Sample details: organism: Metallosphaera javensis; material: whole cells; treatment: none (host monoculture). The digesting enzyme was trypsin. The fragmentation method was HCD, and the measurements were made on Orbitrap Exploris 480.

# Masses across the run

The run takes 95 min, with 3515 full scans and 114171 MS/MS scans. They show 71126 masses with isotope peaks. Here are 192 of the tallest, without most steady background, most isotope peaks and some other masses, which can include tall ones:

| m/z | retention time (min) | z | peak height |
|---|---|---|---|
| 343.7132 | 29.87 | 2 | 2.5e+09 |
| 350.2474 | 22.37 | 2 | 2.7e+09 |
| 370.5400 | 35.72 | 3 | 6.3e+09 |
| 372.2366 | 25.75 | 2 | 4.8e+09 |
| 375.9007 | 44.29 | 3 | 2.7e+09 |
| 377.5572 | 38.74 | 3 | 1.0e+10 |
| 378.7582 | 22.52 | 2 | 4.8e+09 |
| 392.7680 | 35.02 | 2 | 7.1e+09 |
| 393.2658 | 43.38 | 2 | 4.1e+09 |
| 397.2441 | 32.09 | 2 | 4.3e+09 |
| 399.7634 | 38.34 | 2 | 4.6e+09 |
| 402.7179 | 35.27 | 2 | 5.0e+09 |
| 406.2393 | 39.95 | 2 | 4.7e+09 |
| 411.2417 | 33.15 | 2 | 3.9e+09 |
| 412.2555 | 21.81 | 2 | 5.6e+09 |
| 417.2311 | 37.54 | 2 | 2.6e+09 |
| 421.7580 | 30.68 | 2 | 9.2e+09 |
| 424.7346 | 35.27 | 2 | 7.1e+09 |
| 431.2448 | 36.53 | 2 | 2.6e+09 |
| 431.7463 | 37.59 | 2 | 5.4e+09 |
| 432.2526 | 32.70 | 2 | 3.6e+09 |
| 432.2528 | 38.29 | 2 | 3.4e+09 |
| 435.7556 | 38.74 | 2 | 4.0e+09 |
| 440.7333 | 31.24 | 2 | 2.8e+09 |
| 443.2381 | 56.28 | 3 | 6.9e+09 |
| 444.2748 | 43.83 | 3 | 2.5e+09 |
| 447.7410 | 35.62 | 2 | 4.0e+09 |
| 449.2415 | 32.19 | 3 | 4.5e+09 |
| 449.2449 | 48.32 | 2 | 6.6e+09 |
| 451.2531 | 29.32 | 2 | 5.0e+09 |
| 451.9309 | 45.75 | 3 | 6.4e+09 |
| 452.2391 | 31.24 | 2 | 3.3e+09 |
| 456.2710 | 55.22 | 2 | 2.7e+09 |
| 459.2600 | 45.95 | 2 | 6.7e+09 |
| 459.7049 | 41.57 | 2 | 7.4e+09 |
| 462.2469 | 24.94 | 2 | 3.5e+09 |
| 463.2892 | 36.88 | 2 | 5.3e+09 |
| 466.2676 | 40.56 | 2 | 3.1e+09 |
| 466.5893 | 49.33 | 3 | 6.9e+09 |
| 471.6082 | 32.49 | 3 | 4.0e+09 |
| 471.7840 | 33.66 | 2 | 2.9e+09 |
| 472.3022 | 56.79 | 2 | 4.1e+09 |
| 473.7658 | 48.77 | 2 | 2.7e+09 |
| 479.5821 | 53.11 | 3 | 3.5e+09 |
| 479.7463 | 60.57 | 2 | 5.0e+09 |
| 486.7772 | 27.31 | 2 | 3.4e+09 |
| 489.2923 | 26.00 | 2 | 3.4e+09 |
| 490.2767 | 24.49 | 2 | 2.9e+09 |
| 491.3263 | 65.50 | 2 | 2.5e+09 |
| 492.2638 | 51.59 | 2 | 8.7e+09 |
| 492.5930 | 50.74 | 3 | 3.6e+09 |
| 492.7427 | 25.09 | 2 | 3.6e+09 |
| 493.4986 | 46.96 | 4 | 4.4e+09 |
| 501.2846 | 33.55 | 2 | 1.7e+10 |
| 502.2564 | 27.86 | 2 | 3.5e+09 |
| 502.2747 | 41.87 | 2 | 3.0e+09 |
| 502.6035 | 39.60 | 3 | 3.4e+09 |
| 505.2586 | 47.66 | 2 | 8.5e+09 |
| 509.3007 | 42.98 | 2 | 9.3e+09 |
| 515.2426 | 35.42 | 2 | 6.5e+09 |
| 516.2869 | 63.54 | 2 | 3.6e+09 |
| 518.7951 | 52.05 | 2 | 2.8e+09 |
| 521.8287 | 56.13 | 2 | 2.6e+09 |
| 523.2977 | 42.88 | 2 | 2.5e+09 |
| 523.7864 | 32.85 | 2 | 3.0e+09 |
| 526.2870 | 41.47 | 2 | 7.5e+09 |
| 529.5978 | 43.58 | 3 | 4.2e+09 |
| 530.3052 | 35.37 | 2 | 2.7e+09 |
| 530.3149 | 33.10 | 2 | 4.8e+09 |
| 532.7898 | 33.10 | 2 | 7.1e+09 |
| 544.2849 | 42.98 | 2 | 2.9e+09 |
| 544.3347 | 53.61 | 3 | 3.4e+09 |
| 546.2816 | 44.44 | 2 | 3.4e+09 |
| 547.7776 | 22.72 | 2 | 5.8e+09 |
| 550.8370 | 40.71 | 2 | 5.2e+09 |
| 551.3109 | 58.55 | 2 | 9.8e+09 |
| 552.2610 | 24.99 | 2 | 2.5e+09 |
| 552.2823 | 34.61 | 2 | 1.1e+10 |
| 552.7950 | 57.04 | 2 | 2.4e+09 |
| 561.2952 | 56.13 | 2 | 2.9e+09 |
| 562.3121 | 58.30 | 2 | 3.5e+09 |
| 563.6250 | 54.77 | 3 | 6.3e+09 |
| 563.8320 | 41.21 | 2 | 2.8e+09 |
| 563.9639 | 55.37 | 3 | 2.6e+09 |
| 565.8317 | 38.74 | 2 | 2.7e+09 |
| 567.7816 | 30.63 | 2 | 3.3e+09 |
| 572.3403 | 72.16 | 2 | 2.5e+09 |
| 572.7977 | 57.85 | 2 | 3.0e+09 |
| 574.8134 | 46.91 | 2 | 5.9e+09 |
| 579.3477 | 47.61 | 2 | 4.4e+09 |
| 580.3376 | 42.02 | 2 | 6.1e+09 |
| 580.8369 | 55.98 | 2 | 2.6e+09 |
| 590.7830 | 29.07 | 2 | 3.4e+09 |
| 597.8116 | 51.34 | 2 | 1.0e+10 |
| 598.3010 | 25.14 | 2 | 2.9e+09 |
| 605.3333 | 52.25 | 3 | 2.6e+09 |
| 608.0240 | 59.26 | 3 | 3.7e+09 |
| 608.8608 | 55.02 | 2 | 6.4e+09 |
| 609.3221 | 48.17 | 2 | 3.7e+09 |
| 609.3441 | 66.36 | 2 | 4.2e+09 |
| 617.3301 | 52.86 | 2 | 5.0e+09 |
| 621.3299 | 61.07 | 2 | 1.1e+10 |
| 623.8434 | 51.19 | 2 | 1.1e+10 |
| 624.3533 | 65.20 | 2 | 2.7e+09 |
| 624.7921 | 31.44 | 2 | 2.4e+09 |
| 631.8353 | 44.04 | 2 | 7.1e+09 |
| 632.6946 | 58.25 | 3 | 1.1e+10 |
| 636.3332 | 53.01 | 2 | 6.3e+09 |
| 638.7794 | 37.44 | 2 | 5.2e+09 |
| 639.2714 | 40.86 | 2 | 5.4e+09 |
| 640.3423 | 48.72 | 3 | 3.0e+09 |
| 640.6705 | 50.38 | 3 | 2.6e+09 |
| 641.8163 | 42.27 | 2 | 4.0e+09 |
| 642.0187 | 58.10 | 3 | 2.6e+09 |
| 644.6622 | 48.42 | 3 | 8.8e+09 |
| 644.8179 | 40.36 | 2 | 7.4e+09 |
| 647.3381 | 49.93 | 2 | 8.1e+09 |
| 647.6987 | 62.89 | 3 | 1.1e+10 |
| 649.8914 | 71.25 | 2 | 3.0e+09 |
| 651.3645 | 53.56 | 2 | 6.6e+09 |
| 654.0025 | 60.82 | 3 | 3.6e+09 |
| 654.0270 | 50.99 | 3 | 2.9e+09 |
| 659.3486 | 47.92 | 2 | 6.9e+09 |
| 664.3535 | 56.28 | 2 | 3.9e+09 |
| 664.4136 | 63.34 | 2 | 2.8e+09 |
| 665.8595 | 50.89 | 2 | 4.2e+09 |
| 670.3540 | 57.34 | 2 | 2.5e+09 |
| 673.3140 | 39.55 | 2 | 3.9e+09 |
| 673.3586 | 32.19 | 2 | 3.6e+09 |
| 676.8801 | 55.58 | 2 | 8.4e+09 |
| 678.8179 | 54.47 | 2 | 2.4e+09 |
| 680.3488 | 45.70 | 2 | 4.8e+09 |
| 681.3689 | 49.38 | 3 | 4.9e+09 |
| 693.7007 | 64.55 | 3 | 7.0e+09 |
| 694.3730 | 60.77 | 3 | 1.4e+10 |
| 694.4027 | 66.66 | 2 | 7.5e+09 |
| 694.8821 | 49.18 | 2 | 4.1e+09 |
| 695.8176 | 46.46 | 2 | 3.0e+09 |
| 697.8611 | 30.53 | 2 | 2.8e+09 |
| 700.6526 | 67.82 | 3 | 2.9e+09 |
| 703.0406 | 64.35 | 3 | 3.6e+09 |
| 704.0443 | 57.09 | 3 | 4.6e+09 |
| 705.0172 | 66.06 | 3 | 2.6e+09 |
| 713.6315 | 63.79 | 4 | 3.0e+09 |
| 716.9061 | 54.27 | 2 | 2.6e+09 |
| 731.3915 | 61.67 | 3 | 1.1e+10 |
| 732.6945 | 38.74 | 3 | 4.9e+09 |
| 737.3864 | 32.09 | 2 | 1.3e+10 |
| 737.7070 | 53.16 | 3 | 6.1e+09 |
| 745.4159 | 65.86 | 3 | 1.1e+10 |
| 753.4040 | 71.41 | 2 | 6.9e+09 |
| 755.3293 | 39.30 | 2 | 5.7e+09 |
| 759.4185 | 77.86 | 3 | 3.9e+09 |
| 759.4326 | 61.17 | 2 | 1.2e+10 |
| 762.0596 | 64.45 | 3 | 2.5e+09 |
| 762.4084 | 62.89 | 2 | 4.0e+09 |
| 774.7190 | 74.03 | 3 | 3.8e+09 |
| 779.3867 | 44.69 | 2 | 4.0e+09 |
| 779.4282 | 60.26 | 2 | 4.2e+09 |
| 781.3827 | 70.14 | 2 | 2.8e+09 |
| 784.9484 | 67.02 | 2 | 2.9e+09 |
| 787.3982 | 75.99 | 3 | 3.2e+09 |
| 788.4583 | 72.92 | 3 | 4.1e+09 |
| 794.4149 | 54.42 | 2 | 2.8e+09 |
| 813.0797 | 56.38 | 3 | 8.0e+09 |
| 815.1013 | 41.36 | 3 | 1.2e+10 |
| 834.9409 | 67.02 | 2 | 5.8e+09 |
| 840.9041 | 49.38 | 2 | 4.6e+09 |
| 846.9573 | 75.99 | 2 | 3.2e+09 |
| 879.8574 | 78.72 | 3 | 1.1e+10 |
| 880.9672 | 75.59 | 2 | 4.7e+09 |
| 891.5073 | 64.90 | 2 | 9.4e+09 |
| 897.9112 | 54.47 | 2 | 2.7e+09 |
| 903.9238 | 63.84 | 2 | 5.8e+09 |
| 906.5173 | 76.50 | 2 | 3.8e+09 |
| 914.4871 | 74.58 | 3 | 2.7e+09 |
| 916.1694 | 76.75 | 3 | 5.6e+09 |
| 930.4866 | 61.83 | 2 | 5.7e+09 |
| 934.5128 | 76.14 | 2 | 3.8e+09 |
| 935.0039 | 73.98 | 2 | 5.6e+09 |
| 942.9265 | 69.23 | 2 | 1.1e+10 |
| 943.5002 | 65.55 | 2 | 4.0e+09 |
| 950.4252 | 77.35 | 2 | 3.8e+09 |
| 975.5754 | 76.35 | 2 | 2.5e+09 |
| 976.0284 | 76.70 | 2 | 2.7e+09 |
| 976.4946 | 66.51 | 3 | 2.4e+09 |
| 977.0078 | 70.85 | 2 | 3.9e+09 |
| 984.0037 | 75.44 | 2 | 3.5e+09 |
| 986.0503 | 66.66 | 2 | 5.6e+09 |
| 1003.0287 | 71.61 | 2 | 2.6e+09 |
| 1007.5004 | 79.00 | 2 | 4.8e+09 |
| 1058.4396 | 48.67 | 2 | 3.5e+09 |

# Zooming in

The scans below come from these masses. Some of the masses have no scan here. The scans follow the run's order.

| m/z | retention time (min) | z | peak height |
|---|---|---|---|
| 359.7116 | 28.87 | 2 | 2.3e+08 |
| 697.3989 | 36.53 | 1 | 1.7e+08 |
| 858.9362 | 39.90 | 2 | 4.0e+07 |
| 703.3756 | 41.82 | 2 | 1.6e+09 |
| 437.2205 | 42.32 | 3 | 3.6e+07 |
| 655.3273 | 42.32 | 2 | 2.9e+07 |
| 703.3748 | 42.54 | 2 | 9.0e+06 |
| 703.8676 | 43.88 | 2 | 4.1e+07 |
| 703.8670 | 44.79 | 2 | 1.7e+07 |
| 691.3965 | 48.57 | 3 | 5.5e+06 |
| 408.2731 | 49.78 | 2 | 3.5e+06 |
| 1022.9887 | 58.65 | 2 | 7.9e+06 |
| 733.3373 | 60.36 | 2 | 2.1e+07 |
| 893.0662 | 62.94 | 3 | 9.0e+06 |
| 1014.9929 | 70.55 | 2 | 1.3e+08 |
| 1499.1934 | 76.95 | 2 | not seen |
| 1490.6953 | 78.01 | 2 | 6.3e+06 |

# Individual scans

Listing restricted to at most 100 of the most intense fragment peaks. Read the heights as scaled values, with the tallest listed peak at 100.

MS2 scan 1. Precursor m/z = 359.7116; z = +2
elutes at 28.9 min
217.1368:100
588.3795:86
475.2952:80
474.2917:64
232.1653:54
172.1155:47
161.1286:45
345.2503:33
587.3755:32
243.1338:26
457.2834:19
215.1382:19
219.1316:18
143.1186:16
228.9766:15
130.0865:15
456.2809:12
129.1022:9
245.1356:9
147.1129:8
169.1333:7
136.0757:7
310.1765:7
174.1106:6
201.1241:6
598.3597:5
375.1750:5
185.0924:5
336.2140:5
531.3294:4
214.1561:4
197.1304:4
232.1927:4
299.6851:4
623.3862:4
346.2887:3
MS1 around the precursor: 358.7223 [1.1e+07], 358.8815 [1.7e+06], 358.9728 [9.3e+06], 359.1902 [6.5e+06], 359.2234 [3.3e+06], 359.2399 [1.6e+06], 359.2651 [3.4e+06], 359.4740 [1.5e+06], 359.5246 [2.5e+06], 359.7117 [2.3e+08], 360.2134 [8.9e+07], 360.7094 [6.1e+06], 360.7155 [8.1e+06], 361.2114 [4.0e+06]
Peak identities: none made
Match: no confident match

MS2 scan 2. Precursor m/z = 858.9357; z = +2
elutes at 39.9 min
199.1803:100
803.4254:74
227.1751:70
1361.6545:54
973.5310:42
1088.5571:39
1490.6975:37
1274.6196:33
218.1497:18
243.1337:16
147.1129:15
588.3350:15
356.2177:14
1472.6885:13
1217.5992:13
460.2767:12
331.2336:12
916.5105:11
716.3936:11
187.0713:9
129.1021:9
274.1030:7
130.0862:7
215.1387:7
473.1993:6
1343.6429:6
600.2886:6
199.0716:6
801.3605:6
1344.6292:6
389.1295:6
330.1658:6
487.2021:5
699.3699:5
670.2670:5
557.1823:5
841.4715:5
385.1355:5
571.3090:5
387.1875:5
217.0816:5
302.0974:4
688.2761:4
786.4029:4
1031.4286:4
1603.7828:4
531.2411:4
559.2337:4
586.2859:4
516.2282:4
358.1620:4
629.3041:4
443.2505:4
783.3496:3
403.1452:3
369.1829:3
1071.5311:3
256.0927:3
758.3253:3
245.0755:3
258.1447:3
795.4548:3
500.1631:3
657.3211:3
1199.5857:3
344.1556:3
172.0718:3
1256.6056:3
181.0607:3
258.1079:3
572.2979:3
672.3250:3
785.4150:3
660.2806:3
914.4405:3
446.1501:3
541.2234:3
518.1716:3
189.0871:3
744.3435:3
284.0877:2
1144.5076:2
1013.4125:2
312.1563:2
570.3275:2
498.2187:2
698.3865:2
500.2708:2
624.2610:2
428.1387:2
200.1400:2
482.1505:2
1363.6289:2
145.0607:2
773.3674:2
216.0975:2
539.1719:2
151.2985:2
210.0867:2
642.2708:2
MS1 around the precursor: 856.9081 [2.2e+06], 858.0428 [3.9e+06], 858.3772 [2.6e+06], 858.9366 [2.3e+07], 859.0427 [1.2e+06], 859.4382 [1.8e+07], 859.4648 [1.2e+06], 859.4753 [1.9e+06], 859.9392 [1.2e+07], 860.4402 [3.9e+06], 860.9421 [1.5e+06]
Peak identities:
- 147.1129: y1 +K
- 218.1497: y2 +A
- 331.2336: y3 +L
- 460.2767: y4 +E
- 588.3350: y5 +Q
- 716.3936: y6 +Q
- 803.4254: y7 +S
- 916.5105: y8 +I
- 973.5310: y9 +G
- 1088.5571: y10 +D
- 1217.5992: y11 +E
- 1274.6196: y12 +G
- 1361.6545: y13 +S
- 1490.6975: y14 +E
- 1603.7828: y15 +L
- 227.1751: b2 +IL
- 356.2177: b3 +E
- 443.2505: b4 +S
- 500.2708: b5 +G
- 744.3435: b7 +ED
- 801.3605: b8 +G
- 914.4405: b9 +I
- 129.1021: y1-H2O
- 130.0862: y1-NH3
- 200.1400: y2-H2O
- 570.3275: y5-H2O
- 571.3090: y5-NH3
- 698.3865: y6-H2O
- 699.3699: y6-NH3
- 785.4150: y7-H2O
- 786.4029: y7-NH3
- 1071.5311: y10-NH3
- 1199.5857: y11-H2O
- 1256.6056: y12-H2O
- 1343.6429: y13-H2O
- 1344.6292: y13-NH3
- 672.3250: y13-H2O++
- 1472.6885: y14-H2O
- 783.3496: b8-H2O
- 199.1803: a2
- 773.3674: a8
- 145.0607: int SG
- 187.0713: int GE
- 189.0871: int ES-CO
- 199.0716: int ES-H2O
- 215.1387: int LE-CO
- 216.0975: int SQ
- 217.0816: int ES
- 243.1337: int LE
- 245.0755: int ED
- 256.0927: int ESG-H2O
- 258.1079: int QE
- 258.1447: int GIS
- 274.1030: int ESG
- 284.0877: int GED-H2O
- 302.0974: int GED
- 312.1563: int LES-H2O
- 330.1658: int LES
- 344.1556: int SQQ
- 387.1875: int LESG
- 389.1295: int SGED
- 403.1452: int ESGE
- 473.1993: int SQQE
Match: ILESGEDGISQQELAK [99%]

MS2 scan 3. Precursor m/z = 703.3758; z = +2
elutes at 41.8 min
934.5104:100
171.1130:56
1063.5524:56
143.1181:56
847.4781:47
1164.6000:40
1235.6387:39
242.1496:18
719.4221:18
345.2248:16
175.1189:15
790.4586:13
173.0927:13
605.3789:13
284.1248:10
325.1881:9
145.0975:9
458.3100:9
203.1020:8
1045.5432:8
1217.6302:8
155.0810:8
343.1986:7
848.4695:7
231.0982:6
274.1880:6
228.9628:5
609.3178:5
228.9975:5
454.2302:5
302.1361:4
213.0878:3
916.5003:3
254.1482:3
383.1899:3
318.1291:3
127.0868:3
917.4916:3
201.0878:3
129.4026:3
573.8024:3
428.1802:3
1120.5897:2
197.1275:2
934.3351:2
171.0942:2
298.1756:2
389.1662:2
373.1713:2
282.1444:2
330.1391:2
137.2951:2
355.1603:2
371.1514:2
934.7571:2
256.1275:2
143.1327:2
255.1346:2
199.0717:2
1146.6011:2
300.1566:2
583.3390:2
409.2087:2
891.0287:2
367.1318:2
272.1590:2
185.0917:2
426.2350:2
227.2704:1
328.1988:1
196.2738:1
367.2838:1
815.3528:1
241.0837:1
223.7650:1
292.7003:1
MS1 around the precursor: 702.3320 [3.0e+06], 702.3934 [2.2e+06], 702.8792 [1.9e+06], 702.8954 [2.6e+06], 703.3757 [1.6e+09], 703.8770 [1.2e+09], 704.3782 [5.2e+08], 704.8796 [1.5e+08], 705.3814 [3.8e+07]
Peak identities:
- 175.1189: y1 +R
- 274.1880: y2 +V
- 345.2248: y3 +A
- 458.3100: y4 +I
- 605.3789: y5 +F
- 719.4221: y6 +N
- 790.4586: y7 +A
- 847.4781: y8 +G
- 934.5104: y9 +S
- 1063.5524: y10 +E
- 1164.6000: y11 +T
- 1235.6387: y12 +A
- 171.1130: b2 +AV
- 242.1496: b3 +A
- 343.1986: b4 +T
- 328.1988: y3-NH3
- 916.5003: y9-H2O
- 917.4916: y9-NH3
- 1045.5432: y10-H2O
- 1146.6011: y11-H2O
- 573.8024: y11-H2O++
- 1217.6302: y12-H2O
- 609.3178: y12-H2O++
- 325.1881: b4-H2O
- 454.2302: b5-H2O
- 143.1181: a2
- 145.0975: int AT-CO
- 155.0810: int AT-H2O
- 173.0927: int AT
- 203.1020: int TE-CO
- 213.0878: int TE-H2O
- 231.0982: int TE
- 254.1482: int VAT-H2O
- 272.1590: int VAT
- 284.1248: int ATE-H2O
- 302.1361: int ATE
- 318.1291: int TES
- 330.1391: int SGAN
- 389.1662: int ATES
Match: AVATESGANFIAVR [99%]

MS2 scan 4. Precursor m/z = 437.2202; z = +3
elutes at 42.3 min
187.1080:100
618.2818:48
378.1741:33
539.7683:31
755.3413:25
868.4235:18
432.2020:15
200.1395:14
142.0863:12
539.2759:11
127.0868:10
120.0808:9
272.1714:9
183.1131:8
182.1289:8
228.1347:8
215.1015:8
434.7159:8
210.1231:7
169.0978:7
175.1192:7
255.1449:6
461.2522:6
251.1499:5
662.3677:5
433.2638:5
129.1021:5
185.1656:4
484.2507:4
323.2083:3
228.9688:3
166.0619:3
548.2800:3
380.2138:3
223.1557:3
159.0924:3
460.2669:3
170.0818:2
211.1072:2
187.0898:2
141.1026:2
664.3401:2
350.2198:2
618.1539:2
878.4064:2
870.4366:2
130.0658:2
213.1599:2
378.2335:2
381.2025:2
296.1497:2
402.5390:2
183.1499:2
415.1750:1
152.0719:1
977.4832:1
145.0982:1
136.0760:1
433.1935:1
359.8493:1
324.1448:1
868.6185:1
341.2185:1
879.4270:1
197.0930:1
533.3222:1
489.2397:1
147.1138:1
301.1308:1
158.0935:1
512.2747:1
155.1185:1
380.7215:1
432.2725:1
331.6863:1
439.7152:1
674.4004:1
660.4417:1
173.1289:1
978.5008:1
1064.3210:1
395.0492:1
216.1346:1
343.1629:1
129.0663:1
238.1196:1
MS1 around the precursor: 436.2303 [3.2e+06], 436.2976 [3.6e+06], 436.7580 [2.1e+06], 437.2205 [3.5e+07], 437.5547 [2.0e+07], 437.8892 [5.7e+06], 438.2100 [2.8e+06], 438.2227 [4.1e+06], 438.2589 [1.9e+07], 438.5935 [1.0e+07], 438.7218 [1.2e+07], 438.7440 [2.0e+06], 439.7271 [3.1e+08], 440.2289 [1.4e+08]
Peak identities:
- 175.1192: y1 +R
- 272.1714: y2 +P
- 432.2020: y3 +C[Carbamidomethyl]
- 618.2818: y4 +W
- 755.3413: y5 +H
- 378.1741: y5++
- 868.4235: y6 +L
- 434.7159: y6++
- 484.2507: y7++ +V
- 548.2800: y8++ +Q
- 215.1015: b2 +DV
- 343.1629: b3 +Q
- 158.0935: y1-NH3
- 255.1449: y2-NH3
- 415.1750: y3-NH3
- 301.1308: y4-NH3++
- 539.7683: y8-NH3++
- 197.0930: b2-H2O
- 187.1080: a2
- 185.1656: int VL-CO
- 200.1395: int VQ-CO
- 213.1599: int VL
- 223.1557: int LH-CO
- 228.1347: int VQ
- 251.1499: int LH
- 296.1497: int HW-CO
- 324.1448: int HW
- 341.2185: int QVL
- 350.2198: int VLH
- 159.0924: immonium W
Match: DVQVLHWC[Carbamidomethyl]PR [99%]

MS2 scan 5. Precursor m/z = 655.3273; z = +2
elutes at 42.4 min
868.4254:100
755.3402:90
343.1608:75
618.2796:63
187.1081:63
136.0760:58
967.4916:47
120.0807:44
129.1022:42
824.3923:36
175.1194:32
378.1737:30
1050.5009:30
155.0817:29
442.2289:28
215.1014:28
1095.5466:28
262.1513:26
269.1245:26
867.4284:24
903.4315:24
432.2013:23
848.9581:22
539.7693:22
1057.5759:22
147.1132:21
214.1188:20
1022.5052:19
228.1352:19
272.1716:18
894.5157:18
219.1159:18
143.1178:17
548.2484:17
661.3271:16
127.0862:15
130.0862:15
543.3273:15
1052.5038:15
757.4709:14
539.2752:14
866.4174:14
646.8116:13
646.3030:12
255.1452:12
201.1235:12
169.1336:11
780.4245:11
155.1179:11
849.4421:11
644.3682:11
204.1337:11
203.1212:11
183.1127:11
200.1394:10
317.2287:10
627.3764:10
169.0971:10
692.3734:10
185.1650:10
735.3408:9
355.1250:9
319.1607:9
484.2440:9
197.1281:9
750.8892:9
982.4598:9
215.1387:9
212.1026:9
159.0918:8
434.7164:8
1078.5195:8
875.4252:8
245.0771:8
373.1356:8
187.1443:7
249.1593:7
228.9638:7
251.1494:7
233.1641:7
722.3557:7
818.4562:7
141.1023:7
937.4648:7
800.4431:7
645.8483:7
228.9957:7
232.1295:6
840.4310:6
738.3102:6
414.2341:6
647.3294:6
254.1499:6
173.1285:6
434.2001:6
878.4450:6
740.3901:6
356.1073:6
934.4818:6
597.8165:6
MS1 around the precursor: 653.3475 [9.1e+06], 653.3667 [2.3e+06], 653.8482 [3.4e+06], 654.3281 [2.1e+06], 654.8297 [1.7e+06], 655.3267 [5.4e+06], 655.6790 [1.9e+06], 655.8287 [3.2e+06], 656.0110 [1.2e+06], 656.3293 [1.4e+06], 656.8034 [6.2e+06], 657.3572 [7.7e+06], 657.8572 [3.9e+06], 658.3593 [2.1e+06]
Same neutral mass as scan 4, in a different charge state and at about the same time. Recurring here: that scan's y2, y3, y4, y5, y5++, y6, y6++ and y7++.
Peak identities:
- 175.1194: y1 +R
- 272.1716: y2 +P
- 432.2013: y3 +C[Carbamidomethyl]
- 618.2796: y4 +W
- 755.3402: y5 +H
- 378.1737: y5++
- 868.4254: y6 +L
- 434.7164: y6++
- 967.4916: y7 +V
- 484.2440: y7++
- 1095.5466: y8 +Q
- 597.8165: y9++ +V
- 215.1014: b2 +DV
- 343.1608: b3 +Q
- 442.2289: b4 +V
- 692.3734: b6 +LH
- 878.4450: b7 +W
- 255.1452: y2-NH3
- 738.3102: y5-NH3
- 1078.5195: y8-NH3
- 539.7693: y8-NH3++
- 187.1081: a2
- 414.2341: a4
- 646.8116: precursor-NH3++
- 200.1394: int VQ-CO
- 228.1352: int VQ
- 251.1494: int LH
- 159.0918: immonium W
Match: DVQVLHWC[Carbamidomethyl]PR [99%]

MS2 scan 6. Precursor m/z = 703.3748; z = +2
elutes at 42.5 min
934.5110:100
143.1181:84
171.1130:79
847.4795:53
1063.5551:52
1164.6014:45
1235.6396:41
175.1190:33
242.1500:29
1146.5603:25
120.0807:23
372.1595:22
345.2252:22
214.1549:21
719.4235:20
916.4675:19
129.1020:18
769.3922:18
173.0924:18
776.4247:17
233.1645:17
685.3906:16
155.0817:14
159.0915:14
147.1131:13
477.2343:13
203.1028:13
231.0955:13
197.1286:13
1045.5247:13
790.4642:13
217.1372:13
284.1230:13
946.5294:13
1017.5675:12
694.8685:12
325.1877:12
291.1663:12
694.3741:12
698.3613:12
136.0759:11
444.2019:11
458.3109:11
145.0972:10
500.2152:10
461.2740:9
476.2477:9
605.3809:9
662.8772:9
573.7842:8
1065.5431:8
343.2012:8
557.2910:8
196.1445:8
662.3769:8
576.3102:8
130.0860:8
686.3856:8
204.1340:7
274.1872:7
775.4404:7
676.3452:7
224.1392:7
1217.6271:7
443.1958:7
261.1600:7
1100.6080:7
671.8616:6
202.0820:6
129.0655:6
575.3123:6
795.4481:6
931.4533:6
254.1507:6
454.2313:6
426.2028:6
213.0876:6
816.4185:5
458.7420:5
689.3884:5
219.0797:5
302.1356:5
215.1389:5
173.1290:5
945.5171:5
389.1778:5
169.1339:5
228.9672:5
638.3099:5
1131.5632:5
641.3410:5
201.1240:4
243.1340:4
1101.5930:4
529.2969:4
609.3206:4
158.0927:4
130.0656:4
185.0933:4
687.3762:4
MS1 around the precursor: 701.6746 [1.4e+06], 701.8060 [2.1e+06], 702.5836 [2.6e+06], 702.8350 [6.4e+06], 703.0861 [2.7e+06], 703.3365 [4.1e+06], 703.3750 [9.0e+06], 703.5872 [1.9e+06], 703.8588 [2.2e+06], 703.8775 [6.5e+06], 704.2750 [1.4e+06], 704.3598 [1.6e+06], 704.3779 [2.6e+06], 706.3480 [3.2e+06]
Same precursor as scan 3. Shared peaks include scan 3's y5, y6, y7, y8, y9, y10, y11 and y12.
Peak identities:
- 175.1190: y1 +R
- 274.1872: y2 +V
- 345.2252: y3 +A
- 458.3109: y4 +I
- 605.3809: y5 +F
- 719.4235: y6 +N
- 790.4642: y7 +A
- 847.4795: y8 +G
- 934.5110: y9 +S
- 1063.5551: y10 +E
- 1164.6014: y11 +T
- 1235.6396: y12 +A
- 171.1130: b2 +AV
- 242.1500: b3 +A
- 343.2012: b4 +T
- 158.0927: y1-NH3
- 1217.6271: y12-H2O
- 609.3206: y12-H2O++
- 224.1392: b3-H2O
- 325.1877: b4-H2O
- 454.2313: b5-H2O
- 143.1181: a2
- 214.1549: a3
- 694.3741: precursor-H2O++
- 694.8685: precursor-NH3++
- 129.0655: int GA
- 145.0972: int AT-CO
- 155.0817: int AT-H2O
- 173.0924: int AT
- 284.1230: int ATE-H2O
- 302.1356: int ATE
- 120.0807: immonium F
Match: AVATESGANFIAVR [99%]
Probably mixed in: LFTEFAGHELSR (2+, m/z 703.86): b2 261.1600, y5 641.3410, y6 698.3613, y7 769.3922, y8 916.4675, y10 1146.5603

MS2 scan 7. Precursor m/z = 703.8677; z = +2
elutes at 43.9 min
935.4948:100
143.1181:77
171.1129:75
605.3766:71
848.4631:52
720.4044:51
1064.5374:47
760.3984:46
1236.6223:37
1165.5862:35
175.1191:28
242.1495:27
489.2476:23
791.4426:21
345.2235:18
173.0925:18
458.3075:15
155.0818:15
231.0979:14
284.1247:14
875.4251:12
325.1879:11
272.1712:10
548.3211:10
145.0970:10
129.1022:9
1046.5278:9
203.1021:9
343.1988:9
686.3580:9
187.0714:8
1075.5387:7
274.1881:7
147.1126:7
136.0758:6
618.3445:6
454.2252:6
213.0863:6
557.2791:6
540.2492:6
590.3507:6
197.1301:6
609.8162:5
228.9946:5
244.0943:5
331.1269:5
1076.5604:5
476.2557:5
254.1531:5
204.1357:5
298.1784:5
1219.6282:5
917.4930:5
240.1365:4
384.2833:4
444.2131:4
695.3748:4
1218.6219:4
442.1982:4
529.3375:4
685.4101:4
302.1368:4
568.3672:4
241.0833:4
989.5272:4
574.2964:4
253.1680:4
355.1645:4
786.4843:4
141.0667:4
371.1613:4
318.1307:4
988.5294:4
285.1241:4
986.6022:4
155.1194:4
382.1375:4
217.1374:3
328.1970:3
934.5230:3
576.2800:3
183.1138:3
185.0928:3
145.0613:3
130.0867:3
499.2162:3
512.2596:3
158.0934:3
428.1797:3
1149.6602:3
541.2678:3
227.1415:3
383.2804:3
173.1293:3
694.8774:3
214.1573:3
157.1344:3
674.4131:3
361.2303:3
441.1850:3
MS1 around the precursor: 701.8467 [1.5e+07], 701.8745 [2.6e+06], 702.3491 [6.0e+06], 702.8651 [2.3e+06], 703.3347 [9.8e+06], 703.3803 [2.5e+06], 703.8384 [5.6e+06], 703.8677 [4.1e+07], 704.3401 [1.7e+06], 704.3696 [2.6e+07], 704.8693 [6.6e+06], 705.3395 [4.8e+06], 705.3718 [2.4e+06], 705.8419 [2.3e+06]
Against scan 3, this peptide measures about 0.98 Da heavier. The peaks in common include that scan's b2, b3, b4, y1, y2, y3, y4 and y5. Moved by the same mass: that scan's y6 to 720.4044, y7 to 791.4426, y8 to 848.4631, y9 to 935.4948, y10 to 1064.5374.
Peak identities:
- 175.1191: y1 +R
- 274.1881: y2 +V
- 345.2235: y3 +A
- 458.3075: y4 +I
- 605.3766: y5 +F
- 720.4044: y6 +N[Deamidated]
- 791.4426: y7 +A
- 848.4631: y8 +G
- 935.4948: y9 +S
- 1064.5374: y10 +E
- 1165.5862: y11 +T
- 1236.6223: y12 +A
- 171.1129: b2 +AV
- 242.1495: b3 +A
- 343.1988: b4 +T
- 158.0934: y1-NH3
- 328.1970: y3-NH3
- 917.4930: y9-H2O
- 1046.5278: y10-H2O
- 574.2964: y11-H2O++
- 1218.6219: y12-H2O
- 325.1879: b4-H2O
- 454.2252: b5-H2O
- 541.2678: b6-H2O
- 143.1181: a2
- 214.1573: a3
- 145.0613: int SG
- 145.0970: int AT-CO
- 155.0818: int AT-H2O
- 173.0925: int AT
- 187.0714: int AN[Deamidated]
- 203.1021: int TE-CO
- 213.0863: int TE-H2O
- 231.0979: int TE
- 244.0943: int GAN[Deamidated]
- 284.1247: int ATE-H2O
- 302.1368: int ATE
- 318.1307: int TES
- 331.1269: int SGAN[Deamidated]
- 1219.6282: y12-H2O isotope
Match: AVATESGAN[Deamidated]FIAVR [99%]

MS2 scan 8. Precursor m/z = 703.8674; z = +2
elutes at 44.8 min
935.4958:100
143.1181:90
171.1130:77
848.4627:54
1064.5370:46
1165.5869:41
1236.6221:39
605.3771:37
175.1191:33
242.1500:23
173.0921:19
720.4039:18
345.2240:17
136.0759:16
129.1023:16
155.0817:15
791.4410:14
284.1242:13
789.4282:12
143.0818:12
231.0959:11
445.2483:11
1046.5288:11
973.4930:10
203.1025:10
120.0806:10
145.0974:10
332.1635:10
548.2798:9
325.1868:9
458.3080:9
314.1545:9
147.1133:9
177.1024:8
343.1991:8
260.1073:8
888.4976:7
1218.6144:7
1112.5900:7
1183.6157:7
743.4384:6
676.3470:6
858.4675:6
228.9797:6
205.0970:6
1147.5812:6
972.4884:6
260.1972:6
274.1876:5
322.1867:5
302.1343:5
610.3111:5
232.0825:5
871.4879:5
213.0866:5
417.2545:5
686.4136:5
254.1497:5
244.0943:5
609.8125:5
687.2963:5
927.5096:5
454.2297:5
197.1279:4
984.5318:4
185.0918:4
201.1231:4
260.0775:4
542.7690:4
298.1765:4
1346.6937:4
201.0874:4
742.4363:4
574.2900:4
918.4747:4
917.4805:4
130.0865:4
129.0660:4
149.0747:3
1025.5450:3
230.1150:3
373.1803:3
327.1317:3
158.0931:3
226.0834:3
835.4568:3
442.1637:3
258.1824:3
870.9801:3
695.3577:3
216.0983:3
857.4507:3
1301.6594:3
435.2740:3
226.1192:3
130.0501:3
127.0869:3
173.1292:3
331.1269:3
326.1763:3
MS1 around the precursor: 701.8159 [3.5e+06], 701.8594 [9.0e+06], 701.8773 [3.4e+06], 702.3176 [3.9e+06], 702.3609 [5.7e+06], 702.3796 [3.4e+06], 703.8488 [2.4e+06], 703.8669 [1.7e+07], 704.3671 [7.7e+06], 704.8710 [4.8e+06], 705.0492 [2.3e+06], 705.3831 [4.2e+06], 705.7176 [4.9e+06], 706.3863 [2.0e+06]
Same precursor as scan 7. Shared peaks include scan 7's y5, y6, y7, y8, y9, y10, y11 and y12.
Peak identities:
- 175.1191: y1 +R
- 274.1876: y2 +V
- 345.2240: y3 +A
- 458.3080: y4 +I
- 605.3771: y5 +F
- 720.4039: y6 +N[Deamidated]
- 791.4410: y7 +A
- 848.4627: y8 +G
- 935.4958: y9 +S
- 1064.5370: y10 +E
- 1165.5869: y11 +T
- 1236.6221: y12 +A
- 171.1130: b2 +AV
- 242.1500: b3 +A
- 343.1991: b4 +T
- 158.0931: y1-NH3
- 917.4805: y9-H2O
- 918.4747: y9-NH3
- 1046.5288: y10-H2O
- 1147.5812: y11-H2O
- 574.2900: y11-H2O++
- 1218.6144: y12-H2O
- 609.8125: y12-H2O++
- 325.1868: b4-H2O
- 454.2297: b5-H2O
- 143.1181: a2
- 695.3577: precursor-NH3++
- 129.0660: int GA
- 145.0974: int AT-CO
- 155.0817: int AT-H2O
- 173.0921: int AT
- 203.1025: int TE-CO
- 213.0866: int TE-H2O
- 216.0983: int SGA
- 231.0959: int TE
- 244.0943: int GAN[Deamidated]
- 284.1242: int ATE-H2O
- 302.1343: int ATE
- 331.1269: int SGAN[Deamidated]
- 120.0806: immonium F
- 610.3111: y12-H2O++ isotope
Match: AVATESGAN[Deamidated]FIAVR [99%]

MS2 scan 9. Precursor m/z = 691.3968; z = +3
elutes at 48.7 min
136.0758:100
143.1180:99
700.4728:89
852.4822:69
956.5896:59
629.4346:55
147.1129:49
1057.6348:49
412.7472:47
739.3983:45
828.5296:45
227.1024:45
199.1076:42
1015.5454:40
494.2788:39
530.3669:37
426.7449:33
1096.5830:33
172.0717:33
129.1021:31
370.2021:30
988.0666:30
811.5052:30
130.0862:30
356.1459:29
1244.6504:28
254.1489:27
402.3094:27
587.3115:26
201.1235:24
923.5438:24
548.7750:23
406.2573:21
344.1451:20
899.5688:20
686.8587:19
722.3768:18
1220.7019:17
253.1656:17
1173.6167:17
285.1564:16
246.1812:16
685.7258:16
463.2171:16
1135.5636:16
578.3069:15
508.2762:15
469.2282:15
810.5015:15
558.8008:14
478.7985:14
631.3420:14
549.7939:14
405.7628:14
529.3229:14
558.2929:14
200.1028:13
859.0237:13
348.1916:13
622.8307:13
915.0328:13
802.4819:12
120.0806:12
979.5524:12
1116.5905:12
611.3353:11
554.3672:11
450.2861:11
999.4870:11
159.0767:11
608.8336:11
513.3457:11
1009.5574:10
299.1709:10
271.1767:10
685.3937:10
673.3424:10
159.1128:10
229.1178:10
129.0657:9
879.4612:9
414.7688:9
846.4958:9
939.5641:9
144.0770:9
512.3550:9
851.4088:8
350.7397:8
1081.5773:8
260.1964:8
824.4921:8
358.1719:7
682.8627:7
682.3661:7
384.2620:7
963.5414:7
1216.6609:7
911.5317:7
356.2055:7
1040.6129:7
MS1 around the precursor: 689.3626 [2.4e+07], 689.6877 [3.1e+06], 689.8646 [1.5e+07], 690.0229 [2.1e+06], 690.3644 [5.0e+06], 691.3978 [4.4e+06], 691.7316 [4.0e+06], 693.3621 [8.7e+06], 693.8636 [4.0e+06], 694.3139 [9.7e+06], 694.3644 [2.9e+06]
Peak identities:
- 147.1129: y1 +K
- 246.1812: y2 +V
- 530.3669: y5 +VGK
- 1057.6348: y10
- 529.3229: y10++
- 129.0657: b2 +AG
- 200.1028: b3 +A
- 299.1709: b4 +V
- 673.3424: b7 +LC[Carbamidomethyl]T
- 963.5414: b19++
- 129.1021: y1-H2O
- 130.0862: y1-NH3
- 513.3457: y5-NH3
- 271.1767: a4
- 685.3937: precursor-H2O+++
- 685.7258: precursor-NH3+++
Match: AGAVLC[Carbamidomethyl]TKTLELGIDVGKVK [75%]; or other [25%]

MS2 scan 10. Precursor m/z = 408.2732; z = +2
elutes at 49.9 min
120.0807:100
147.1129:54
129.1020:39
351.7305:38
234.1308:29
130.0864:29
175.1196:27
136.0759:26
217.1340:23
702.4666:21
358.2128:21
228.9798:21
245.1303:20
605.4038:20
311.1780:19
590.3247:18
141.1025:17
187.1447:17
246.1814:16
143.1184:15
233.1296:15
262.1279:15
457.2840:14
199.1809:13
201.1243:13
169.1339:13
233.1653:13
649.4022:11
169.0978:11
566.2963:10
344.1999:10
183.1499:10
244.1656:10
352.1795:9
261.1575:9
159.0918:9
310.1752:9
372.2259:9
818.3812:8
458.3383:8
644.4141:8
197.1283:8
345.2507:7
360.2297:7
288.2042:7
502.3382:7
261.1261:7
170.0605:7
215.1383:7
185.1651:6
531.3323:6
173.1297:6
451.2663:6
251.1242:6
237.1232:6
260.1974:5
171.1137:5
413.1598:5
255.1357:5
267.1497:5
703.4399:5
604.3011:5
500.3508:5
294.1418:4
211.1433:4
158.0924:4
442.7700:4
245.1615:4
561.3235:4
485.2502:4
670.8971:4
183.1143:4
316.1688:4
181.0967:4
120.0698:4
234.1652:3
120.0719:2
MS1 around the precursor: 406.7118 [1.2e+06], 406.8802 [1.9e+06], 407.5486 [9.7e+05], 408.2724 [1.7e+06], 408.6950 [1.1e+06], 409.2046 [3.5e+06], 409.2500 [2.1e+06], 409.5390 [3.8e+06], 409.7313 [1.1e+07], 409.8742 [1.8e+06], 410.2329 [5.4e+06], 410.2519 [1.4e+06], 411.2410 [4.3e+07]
Peak identities:
- 147.1129: y1 +K
- 246.1814: y2 +V
- 345.2507: y3 +V
- 458.3383: y4 +L
- 605.4038: y5 +F
- 702.4666: y6 +P
- 351.7305: y6++
- 211.1433: b2 +IP
- 358.2128: b3 +F
- 129.1020: y1-H2O
- 130.0864: y1-NH3
- 183.1499: a2
- 360.2297: int FLV
- 457.2840: int PFLV
- 120.0807: immonium F
Match: IPFLVVK [95%]

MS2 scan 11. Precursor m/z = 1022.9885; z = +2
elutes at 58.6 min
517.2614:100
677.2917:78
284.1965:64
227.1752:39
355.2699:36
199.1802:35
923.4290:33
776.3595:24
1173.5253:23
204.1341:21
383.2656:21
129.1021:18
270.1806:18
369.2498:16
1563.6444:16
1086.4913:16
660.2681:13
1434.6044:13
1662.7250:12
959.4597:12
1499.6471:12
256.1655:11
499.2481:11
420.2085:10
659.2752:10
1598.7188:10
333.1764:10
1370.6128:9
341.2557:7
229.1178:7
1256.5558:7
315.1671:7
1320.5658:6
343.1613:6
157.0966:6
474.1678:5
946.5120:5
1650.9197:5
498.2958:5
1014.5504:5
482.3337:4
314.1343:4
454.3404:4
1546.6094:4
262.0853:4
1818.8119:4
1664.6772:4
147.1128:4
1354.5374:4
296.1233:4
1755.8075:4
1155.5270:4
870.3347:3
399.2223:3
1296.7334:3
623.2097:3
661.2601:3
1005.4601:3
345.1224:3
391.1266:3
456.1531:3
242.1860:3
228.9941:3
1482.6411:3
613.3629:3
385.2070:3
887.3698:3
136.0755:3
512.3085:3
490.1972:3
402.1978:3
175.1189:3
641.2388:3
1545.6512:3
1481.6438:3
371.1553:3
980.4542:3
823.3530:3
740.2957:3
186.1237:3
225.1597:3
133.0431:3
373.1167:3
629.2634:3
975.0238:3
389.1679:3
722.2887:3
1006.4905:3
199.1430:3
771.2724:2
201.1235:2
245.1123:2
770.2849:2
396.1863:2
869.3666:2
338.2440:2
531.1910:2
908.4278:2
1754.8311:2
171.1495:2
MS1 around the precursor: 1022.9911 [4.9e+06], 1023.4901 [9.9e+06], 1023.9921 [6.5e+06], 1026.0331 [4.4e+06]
Peak identities:
- 147.1128: y1 +K
- 204.1341: y2 +G
- 333.1764: y3 +E
- 420.2085: y4 +S
- 517.2614: y5 +P
- 677.2917: y6 +C[Carbamidomethyl]
- 776.3595: y7 +V
- 923.4290: y8 +F
- 1086.4913: y9 +Y
- 1173.5253: y10 +S
- 1320.5658: y11 +M[Oxidation]
- 1434.6044: y12 +N
- 1563.6444: y13 +E
- 1662.7250: y14 +V
- 1818.8119: y16 +GV
- 227.1752: b2 +IL
- 284.1965: b3 +G
- 383.2656: b4 +V
- 482.3337: b5 +V
- 129.1021: y1-H2O
- 186.1237: y2-H2O
- 315.1671: y3-H2O
- 402.1978: y4-H2O
- 499.2481: y5-H2O
- 659.2752: y6-H2O
- 660.2681: y6-NH3
- 1256.5558: y11-CH4SO
- 1370.6128: y12-CH4SO
- 1499.6471: y13-CH4SO
- 1546.6094: y13-NH3
- 1598.7188: y14-CH4SO
- 823.3530: y14-NH3++
- 199.1802: a2
- 355.2699: a4
- 454.3404: a5
- 157.0966: int GV
- 171.1495: int VV-CO
- 199.1430: int VV
- 201.1235: int VE-CO
- 229.1178: int VE
- 256.1655: int GVV
- 262.0853: int NM[Oxidation]
- 270.1806: int LGV
- 296.1233: int PSE-H2O
- 314.1343: int PSE
- 343.1613: int VEN
- 345.1224: int C[Carbamidomethyl]PS
- 369.2498: int LGVV
- 371.1553: int PSEG
- 373.1167: int ENM[Oxidation]-H2O
- 385.2070: int GVVE
- 391.1266: int ENM[Oxidation]
- 474.1678: int C[Carbamidomethyl]PSE
- 490.1972: int VENM[Oxidation]
- 133.0431: immonium C(cam)
- 136.0755: immonium Y
Match: ILGVVENM[Oxidation]SYFVC[Carbamidomethyl]PSEGK [99%]

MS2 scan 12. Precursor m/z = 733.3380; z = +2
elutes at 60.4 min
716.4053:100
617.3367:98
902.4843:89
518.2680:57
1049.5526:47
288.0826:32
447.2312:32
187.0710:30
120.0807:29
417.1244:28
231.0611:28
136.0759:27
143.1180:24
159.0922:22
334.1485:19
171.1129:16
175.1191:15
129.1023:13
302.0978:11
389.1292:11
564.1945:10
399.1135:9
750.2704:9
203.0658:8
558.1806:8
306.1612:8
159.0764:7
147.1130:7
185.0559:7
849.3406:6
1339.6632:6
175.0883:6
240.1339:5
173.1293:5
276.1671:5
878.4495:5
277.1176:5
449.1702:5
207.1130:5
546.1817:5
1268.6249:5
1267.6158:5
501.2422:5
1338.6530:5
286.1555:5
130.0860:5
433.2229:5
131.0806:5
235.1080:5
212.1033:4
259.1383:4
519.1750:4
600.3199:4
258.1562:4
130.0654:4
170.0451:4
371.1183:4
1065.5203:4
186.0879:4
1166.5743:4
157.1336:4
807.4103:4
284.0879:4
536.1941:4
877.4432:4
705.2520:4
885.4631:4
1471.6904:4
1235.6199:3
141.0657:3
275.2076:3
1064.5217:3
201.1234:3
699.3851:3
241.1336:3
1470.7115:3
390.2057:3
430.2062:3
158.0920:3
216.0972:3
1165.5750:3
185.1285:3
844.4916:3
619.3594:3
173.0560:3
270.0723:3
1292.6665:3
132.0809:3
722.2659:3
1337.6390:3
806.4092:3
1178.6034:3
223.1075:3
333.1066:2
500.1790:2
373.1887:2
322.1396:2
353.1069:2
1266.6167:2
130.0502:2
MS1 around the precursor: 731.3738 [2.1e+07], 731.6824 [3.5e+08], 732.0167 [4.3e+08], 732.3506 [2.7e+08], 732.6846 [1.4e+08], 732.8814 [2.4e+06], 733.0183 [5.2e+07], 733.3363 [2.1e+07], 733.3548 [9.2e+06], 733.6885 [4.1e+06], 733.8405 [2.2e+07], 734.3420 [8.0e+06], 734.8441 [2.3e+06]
Peak identities:
- 175.1191: y1 +R
- 276.1671: y2 +T
- 390.2057: y3 +N
- 447.2312: y4 +G
- 518.2680: y5 +A
- 617.3367: y6 +V
- 716.4053: y7 +V
- 902.4843: y8 +W
- 1049.5526: y9 +F
- 1178.6034: y10 +E
- 1235.6199: y11 +G
- 231.0611: b2 +DD
- 288.0826: b3 +G
- 417.1244: b4 +E
- 564.1945: b5 +F
- 750.2704: b6 +W
- 849.3406: b7 +V
- 158.0920: y1-NH3
- 258.1562: y2-H2O
- 259.1383: y2-NH3
- 430.2062: y4-NH3
- 501.2422: y5-NH3
- 699.3851: y7-NH3
- 885.4631: y8-NH3
- 270.0723: b3-H2O
- 399.1135: b4-H2O
- 546.1817: b5-H2O
- 203.0658: a2
- 389.1292: a4
- 143.1180: int VA-CO
- 159.0764: int GE-CO
- 171.1129: int VA
- 173.0560: int DG
- 187.0710: int GE
- 216.0972: int NT
- 277.1176: int EF
- 284.0879: int DGE-H2O
- 286.1555: int WV
- 302.0978: int DGE
- 433.2229: int FWV
- 449.1702: int DGEF
- 120.0807: immonium F
- 159.0922: immonium W
Match: DDGEFWVVAGNTR [99%]

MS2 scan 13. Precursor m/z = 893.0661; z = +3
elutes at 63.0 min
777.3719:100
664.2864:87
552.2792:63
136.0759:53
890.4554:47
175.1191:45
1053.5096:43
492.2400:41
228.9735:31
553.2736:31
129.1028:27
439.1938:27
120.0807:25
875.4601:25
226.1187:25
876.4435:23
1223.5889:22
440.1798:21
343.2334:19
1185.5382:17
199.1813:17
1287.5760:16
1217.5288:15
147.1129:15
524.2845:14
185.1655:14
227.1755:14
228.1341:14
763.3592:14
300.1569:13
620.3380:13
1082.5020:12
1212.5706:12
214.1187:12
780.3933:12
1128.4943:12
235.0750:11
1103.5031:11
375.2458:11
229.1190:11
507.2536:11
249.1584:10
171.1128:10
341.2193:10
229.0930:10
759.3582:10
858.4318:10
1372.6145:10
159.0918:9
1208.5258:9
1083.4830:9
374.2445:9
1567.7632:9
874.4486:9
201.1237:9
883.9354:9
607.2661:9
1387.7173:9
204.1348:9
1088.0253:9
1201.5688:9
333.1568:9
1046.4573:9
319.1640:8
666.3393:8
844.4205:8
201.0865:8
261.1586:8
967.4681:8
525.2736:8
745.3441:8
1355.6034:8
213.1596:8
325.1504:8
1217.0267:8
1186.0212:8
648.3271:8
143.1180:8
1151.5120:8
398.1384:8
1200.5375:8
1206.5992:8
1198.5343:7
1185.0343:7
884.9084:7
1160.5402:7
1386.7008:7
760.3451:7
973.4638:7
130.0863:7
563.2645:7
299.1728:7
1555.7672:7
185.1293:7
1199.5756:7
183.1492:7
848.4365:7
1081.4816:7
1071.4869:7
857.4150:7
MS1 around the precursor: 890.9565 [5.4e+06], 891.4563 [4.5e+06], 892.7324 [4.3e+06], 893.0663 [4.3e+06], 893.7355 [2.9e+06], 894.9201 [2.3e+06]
Peak identities:
- 175.1191: y1 +R
- 492.2400: y3 +WM
- 607.2661: y4 +D
- 664.2864: y5 +G
- 777.3719: y6 +L
- 890.4554: y7 +I
- 1053.5096: y8 +Y
- 1200.5375: y9 +M[Oxidation]
- 1287.5760: y10 +S
- 884.9084: y15++
- 1217.0267: y21++
- 1186.0212: b22++
- 759.3582: y6-H2O
- 760.3451: y6-NH3
- 1223.5889: y10-CH4SO
- 1567.7632: y14-CH4SO
- 1151.5120: y20-NH3++
- 1185.0343: y21-CH4SO++
- 1208.5258: y21-NH3++
- 226.1187: b3-H2O
- 398.1384: int SM[Oxidation]Y
- 136.0759: immonium Y
- 159.0918: immonium W
- 1185.5382: y21-CH4SO++ isotope
- 1217.5288: y21++ isotope
Match: GSVNNDTGYHGTSVSM[Oxidation]YILGDWMR selected as M+1 [95%]

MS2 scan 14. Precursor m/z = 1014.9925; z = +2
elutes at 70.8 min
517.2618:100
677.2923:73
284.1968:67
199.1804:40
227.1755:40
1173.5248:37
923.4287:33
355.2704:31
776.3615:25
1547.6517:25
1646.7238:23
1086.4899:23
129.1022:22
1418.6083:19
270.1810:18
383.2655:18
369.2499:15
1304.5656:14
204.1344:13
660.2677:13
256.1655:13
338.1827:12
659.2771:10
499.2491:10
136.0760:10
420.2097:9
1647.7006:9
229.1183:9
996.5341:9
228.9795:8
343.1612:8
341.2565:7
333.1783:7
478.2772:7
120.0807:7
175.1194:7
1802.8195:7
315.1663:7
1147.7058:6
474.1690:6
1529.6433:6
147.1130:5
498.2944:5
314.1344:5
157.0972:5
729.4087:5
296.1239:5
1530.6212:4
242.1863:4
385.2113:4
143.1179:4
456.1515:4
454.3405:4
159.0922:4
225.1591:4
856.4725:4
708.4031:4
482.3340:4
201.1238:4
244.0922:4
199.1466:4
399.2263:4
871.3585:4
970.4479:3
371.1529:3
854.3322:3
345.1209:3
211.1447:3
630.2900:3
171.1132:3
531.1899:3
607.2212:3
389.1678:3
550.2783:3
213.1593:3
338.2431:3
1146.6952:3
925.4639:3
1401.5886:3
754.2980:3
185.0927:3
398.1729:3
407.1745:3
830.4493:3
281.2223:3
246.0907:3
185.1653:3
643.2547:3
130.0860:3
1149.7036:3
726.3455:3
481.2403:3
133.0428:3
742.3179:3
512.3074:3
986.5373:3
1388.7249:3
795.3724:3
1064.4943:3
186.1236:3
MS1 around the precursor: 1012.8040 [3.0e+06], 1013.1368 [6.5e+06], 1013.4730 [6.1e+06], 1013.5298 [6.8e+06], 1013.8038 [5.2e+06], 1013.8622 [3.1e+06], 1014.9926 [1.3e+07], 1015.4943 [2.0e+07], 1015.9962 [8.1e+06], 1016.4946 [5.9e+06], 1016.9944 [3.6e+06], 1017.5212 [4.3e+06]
Against scan 11, the neutral mass is about 15.99 Da lighter. Recurring here: scan 11's y3, y4, y5, y6, y7, y8, y9 and y10. Moved by the same mass: scan 11's y11 to 1304.5656, y12 to 1418.6083, y13 to 1547.6517, y14 to 1646.7238, y16 to 1802.8195.
Peak identities:
- 147.1130: y1 +K
- 204.1344: y2 +G
- 333.1783: y3 +E
- 420.2097: y4 +S
- 517.2618: y5 +P
- 677.2923: y6 +C[Carbamidomethyl]
- 776.3615: y7 +V
- 923.4287: y8 +F
- 1086.4899: y9 +Y
- 1173.5248: y10 +S
- 1304.5656: y11 +M
- 1418.6083: y12 +N
- 1547.6517: y13 +E
- 1646.7238: y14 +V
- 1802.8195: y16 +GV
- 227.1755: b2 +IL
- 284.1968: b3 +G
- 383.2655: b4 +V
- 482.3340: b5 +V
- 129.1022: y1-H2O
- 130.0860: y1-NH3
- 186.1236: y2-H2O
- 315.1663: y3-H2O
- 499.2491: y5-H2O
- 659.2771: y6-H2O
- 660.2677: y6-NH3
- 1401.5886: y12-NH3
- 1529.6433: y13-H2O
- 1530.6212: y13-NH3
- 199.1804: a2
- 355.2704: a4
- 454.3405: a5
- 143.1179: int LG-CO
- 157.0972: int GV
- 171.1132: int LG
- 185.0927: int PS
- 201.1238: int VE-CO
- 229.1183: int VE
- 244.0922: int EN
- 246.0907: int NM
- 256.1655: int GVV
- 270.1810: int LGV
- 296.1239: int PSE-H2O
- 314.1344: int PSE
- 343.1612: int VEN
- 345.1209: int C[Carbamidomethyl]PS
- 369.2499: int LGVV
- 385.2113: int GVVE
- 398.1729: int SYF
- 407.1745: int FVC[Carbamidomethyl]
- 474.1690: int C[Carbamidomethyl]PSE
- 120.0807: immonium F
- 133.0428: immonium C(cam)
- 136.0760: immonium Y
Match: ILGVVENMSYFVC[Carbamidomethyl]PSEGK [99%]

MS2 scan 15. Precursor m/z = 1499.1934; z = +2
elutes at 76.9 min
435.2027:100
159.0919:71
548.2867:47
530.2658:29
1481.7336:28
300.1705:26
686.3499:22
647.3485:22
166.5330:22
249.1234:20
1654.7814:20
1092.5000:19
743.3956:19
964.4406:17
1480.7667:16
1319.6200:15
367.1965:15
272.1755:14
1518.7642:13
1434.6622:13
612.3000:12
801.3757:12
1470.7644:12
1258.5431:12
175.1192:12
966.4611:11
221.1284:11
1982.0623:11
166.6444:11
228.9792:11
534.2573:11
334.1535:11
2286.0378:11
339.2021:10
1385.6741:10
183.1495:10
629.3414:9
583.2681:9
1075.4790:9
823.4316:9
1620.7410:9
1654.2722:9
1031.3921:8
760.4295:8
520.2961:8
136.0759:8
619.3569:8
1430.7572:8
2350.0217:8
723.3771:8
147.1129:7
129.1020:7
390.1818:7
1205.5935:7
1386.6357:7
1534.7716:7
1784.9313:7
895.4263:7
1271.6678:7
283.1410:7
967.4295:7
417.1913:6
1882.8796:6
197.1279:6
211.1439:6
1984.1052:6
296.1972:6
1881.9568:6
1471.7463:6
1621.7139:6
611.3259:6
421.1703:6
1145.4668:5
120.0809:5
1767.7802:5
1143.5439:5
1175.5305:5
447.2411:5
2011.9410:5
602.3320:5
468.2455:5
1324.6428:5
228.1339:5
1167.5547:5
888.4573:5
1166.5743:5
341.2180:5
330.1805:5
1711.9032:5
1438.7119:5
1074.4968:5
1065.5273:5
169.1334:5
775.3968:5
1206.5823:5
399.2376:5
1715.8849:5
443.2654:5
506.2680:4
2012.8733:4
Peak identities:
- 147.1129: y1 +K
- 367.1965: y3 +GY
- 530.2658: y4 +Y
- 629.3414: y5 +V
- 686.3499: y6 +G
- 801.3757: y7 +D
- 964.4406: y8 +Y
- 1092.5000: y9 +Q
- 1205.5935: y10 +I
- 1319.6200: y11 +N
- 1434.6622: y12 +D
- 1620.7410: y13 +W
- 1767.7802: y14 +M[Oxidation]
- 2350.0217: y19
- 1175.5305: y19++
- 249.1234: b2 +TF
- 435.2027: b3 +W
- 548.2867: b4 +L
- 647.3485: b5 +V
- 129.1020: y1-H2O
- 612.3000: y5-NH3
- 1074.4968: y9-H2O
- 1075.4790: y9-NH3
- 2286.0378: y19-CH4SO
- 417.1913: b3-H2O
- 221.1284: a2
- 619.3569: a5
- 169.1334: int VP-CO
- 183.1495: int PI-CO
- 197.1279: int VP
- 211.1439: int PI
- 228.1339: int NI
- 272.1755: int WL-CO
- 300.1705: int WL
- 334.1535: int FW
- 339.2021: int PIQ
- 399.2376: int WLV
- 447.2411: int FWL
- 468.2455: int PIQE
- 583.2681: int PIQED
- 120.0809: immonium F
- 136.0759: immonium Y
- 159.0919: immonium W
Match: TFWLVPIQEDM[Oxidation]WDNIQYDGVYGYK selected as M+1 [95%]

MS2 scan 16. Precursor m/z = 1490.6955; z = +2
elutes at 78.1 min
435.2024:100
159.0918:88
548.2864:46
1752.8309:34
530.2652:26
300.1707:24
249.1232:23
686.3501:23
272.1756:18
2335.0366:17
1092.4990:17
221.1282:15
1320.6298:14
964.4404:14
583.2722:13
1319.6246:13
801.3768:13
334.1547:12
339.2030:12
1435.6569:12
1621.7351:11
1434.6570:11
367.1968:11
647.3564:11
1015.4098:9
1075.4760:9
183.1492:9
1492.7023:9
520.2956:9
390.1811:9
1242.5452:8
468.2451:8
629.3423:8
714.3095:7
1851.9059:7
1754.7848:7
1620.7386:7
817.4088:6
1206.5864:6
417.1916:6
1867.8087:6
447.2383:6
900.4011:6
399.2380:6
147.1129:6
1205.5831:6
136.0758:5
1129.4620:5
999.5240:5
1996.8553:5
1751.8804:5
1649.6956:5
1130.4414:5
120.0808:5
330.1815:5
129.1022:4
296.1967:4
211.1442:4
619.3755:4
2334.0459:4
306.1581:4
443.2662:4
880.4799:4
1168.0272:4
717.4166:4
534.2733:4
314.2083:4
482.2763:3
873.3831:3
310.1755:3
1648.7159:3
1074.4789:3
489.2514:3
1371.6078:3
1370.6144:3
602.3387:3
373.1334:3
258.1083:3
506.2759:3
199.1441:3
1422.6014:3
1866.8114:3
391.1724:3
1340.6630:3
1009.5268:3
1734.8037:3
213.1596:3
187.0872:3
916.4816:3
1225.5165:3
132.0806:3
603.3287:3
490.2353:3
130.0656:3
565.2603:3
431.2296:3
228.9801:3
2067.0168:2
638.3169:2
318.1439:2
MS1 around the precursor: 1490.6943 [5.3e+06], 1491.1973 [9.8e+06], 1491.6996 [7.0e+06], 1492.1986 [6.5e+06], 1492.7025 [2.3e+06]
Peak identities:
- 147.1129: y1 +K
- 310.1755: y2 +Y
- 367.1968: y3 +G
- 530.2652: y4 +Y
- 686.3501: y6 +GV
- 801.3768: y7 +D
- 964.4404: y8 +Y
- 1092.4990: y9 +Q
- 1205.5831: y10 +I
- 1319.6246: y11 +N
- 1434.6570: y12 +D
- 1620.7386: y13 +W
- 1866.8114: y15 +DM
- 2334.0459: y19
- 249.1232: b2 +TF
- 435.2024: b3 +W
- 548.2864: b4 +L
- 647.3564: b5 +V
- 129.1022: y1-H2O
- 1074.4789: y9-H2O
- 1075.4760: y9-NH3
- 417.1916: b3-H2O
- 629.3423: b5-H2O
- 2335.0366: b19-NH3
- 221.1282: a2
- 520.2956: a4
- 183.1492: int PI-CO
- 211.1442: int PI
- 213.1596: int LV
- 258.1083: int QE
- 272.1756: int WL-CO
- 300.1707: int WL
- 306.1581: int FW-CO
- 334.1547: int FW
- 339.2030: int PIQ
- 373.1334: int QED
- 399.2380: int WLV
- 447.2383: int FWL
- 468.2451: int PIQE
- 583.2722: int PIQED
- 714.3095: int PIQEDM
- 120.0808: immonium F
- 136.0758: immonium Y
- 159.0918: immonium W
- 1206.5864: y10 isotope
- 1320.6298: y11 isotope
- 1435.6569: y12 isotope
- 1621.7351: y13 isotope
- 1867.8087: y15 isotope
Match: TFWLVPIQEDMWDNIQYDGVYGYK [99%]

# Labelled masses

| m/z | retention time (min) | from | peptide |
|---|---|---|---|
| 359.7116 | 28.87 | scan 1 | unlabelled |
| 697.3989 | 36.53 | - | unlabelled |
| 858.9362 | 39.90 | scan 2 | ILESGEDGISQQELAK |
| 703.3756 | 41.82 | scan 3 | AVATESGANFIAVR |
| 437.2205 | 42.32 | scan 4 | DVQVLHWC[Carbamidomethyl]PR |
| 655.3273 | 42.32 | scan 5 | DVQVLHWC[Carbamidomethyl]PR |
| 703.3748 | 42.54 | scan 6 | AVATESGANFIAVR |
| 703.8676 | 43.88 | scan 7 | AVATESGAN[Deamidated]FIAVR |
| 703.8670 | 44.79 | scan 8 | AVATESGAN[Deamidated]FIAVR |
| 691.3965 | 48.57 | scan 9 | AGAVLC[Carbamidomethyl]TKTLELGIDVGKVK (uncertain) |
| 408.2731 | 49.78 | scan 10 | IPFLVVK |
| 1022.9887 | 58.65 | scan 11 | ILGVVENM[Oxidation]SYFVC[Carbamidomethyl]PSEGK |
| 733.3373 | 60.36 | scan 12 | DDGEFWVVAGNTR |
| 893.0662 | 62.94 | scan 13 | GSVNNDTGYHGTSVSM[Oxidation]YILGDWMR selected as M+1 |
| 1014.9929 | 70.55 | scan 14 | ILGVVENMSYFVC[Carbamidomethyl]PSEGK |
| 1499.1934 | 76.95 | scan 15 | TFWLVPIQEDM[Oxidation]WDNIQYDGVYGYK selected as M+1 |
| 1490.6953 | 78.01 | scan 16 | TFWLVPIQEDMWDNIQYDGVYGYK |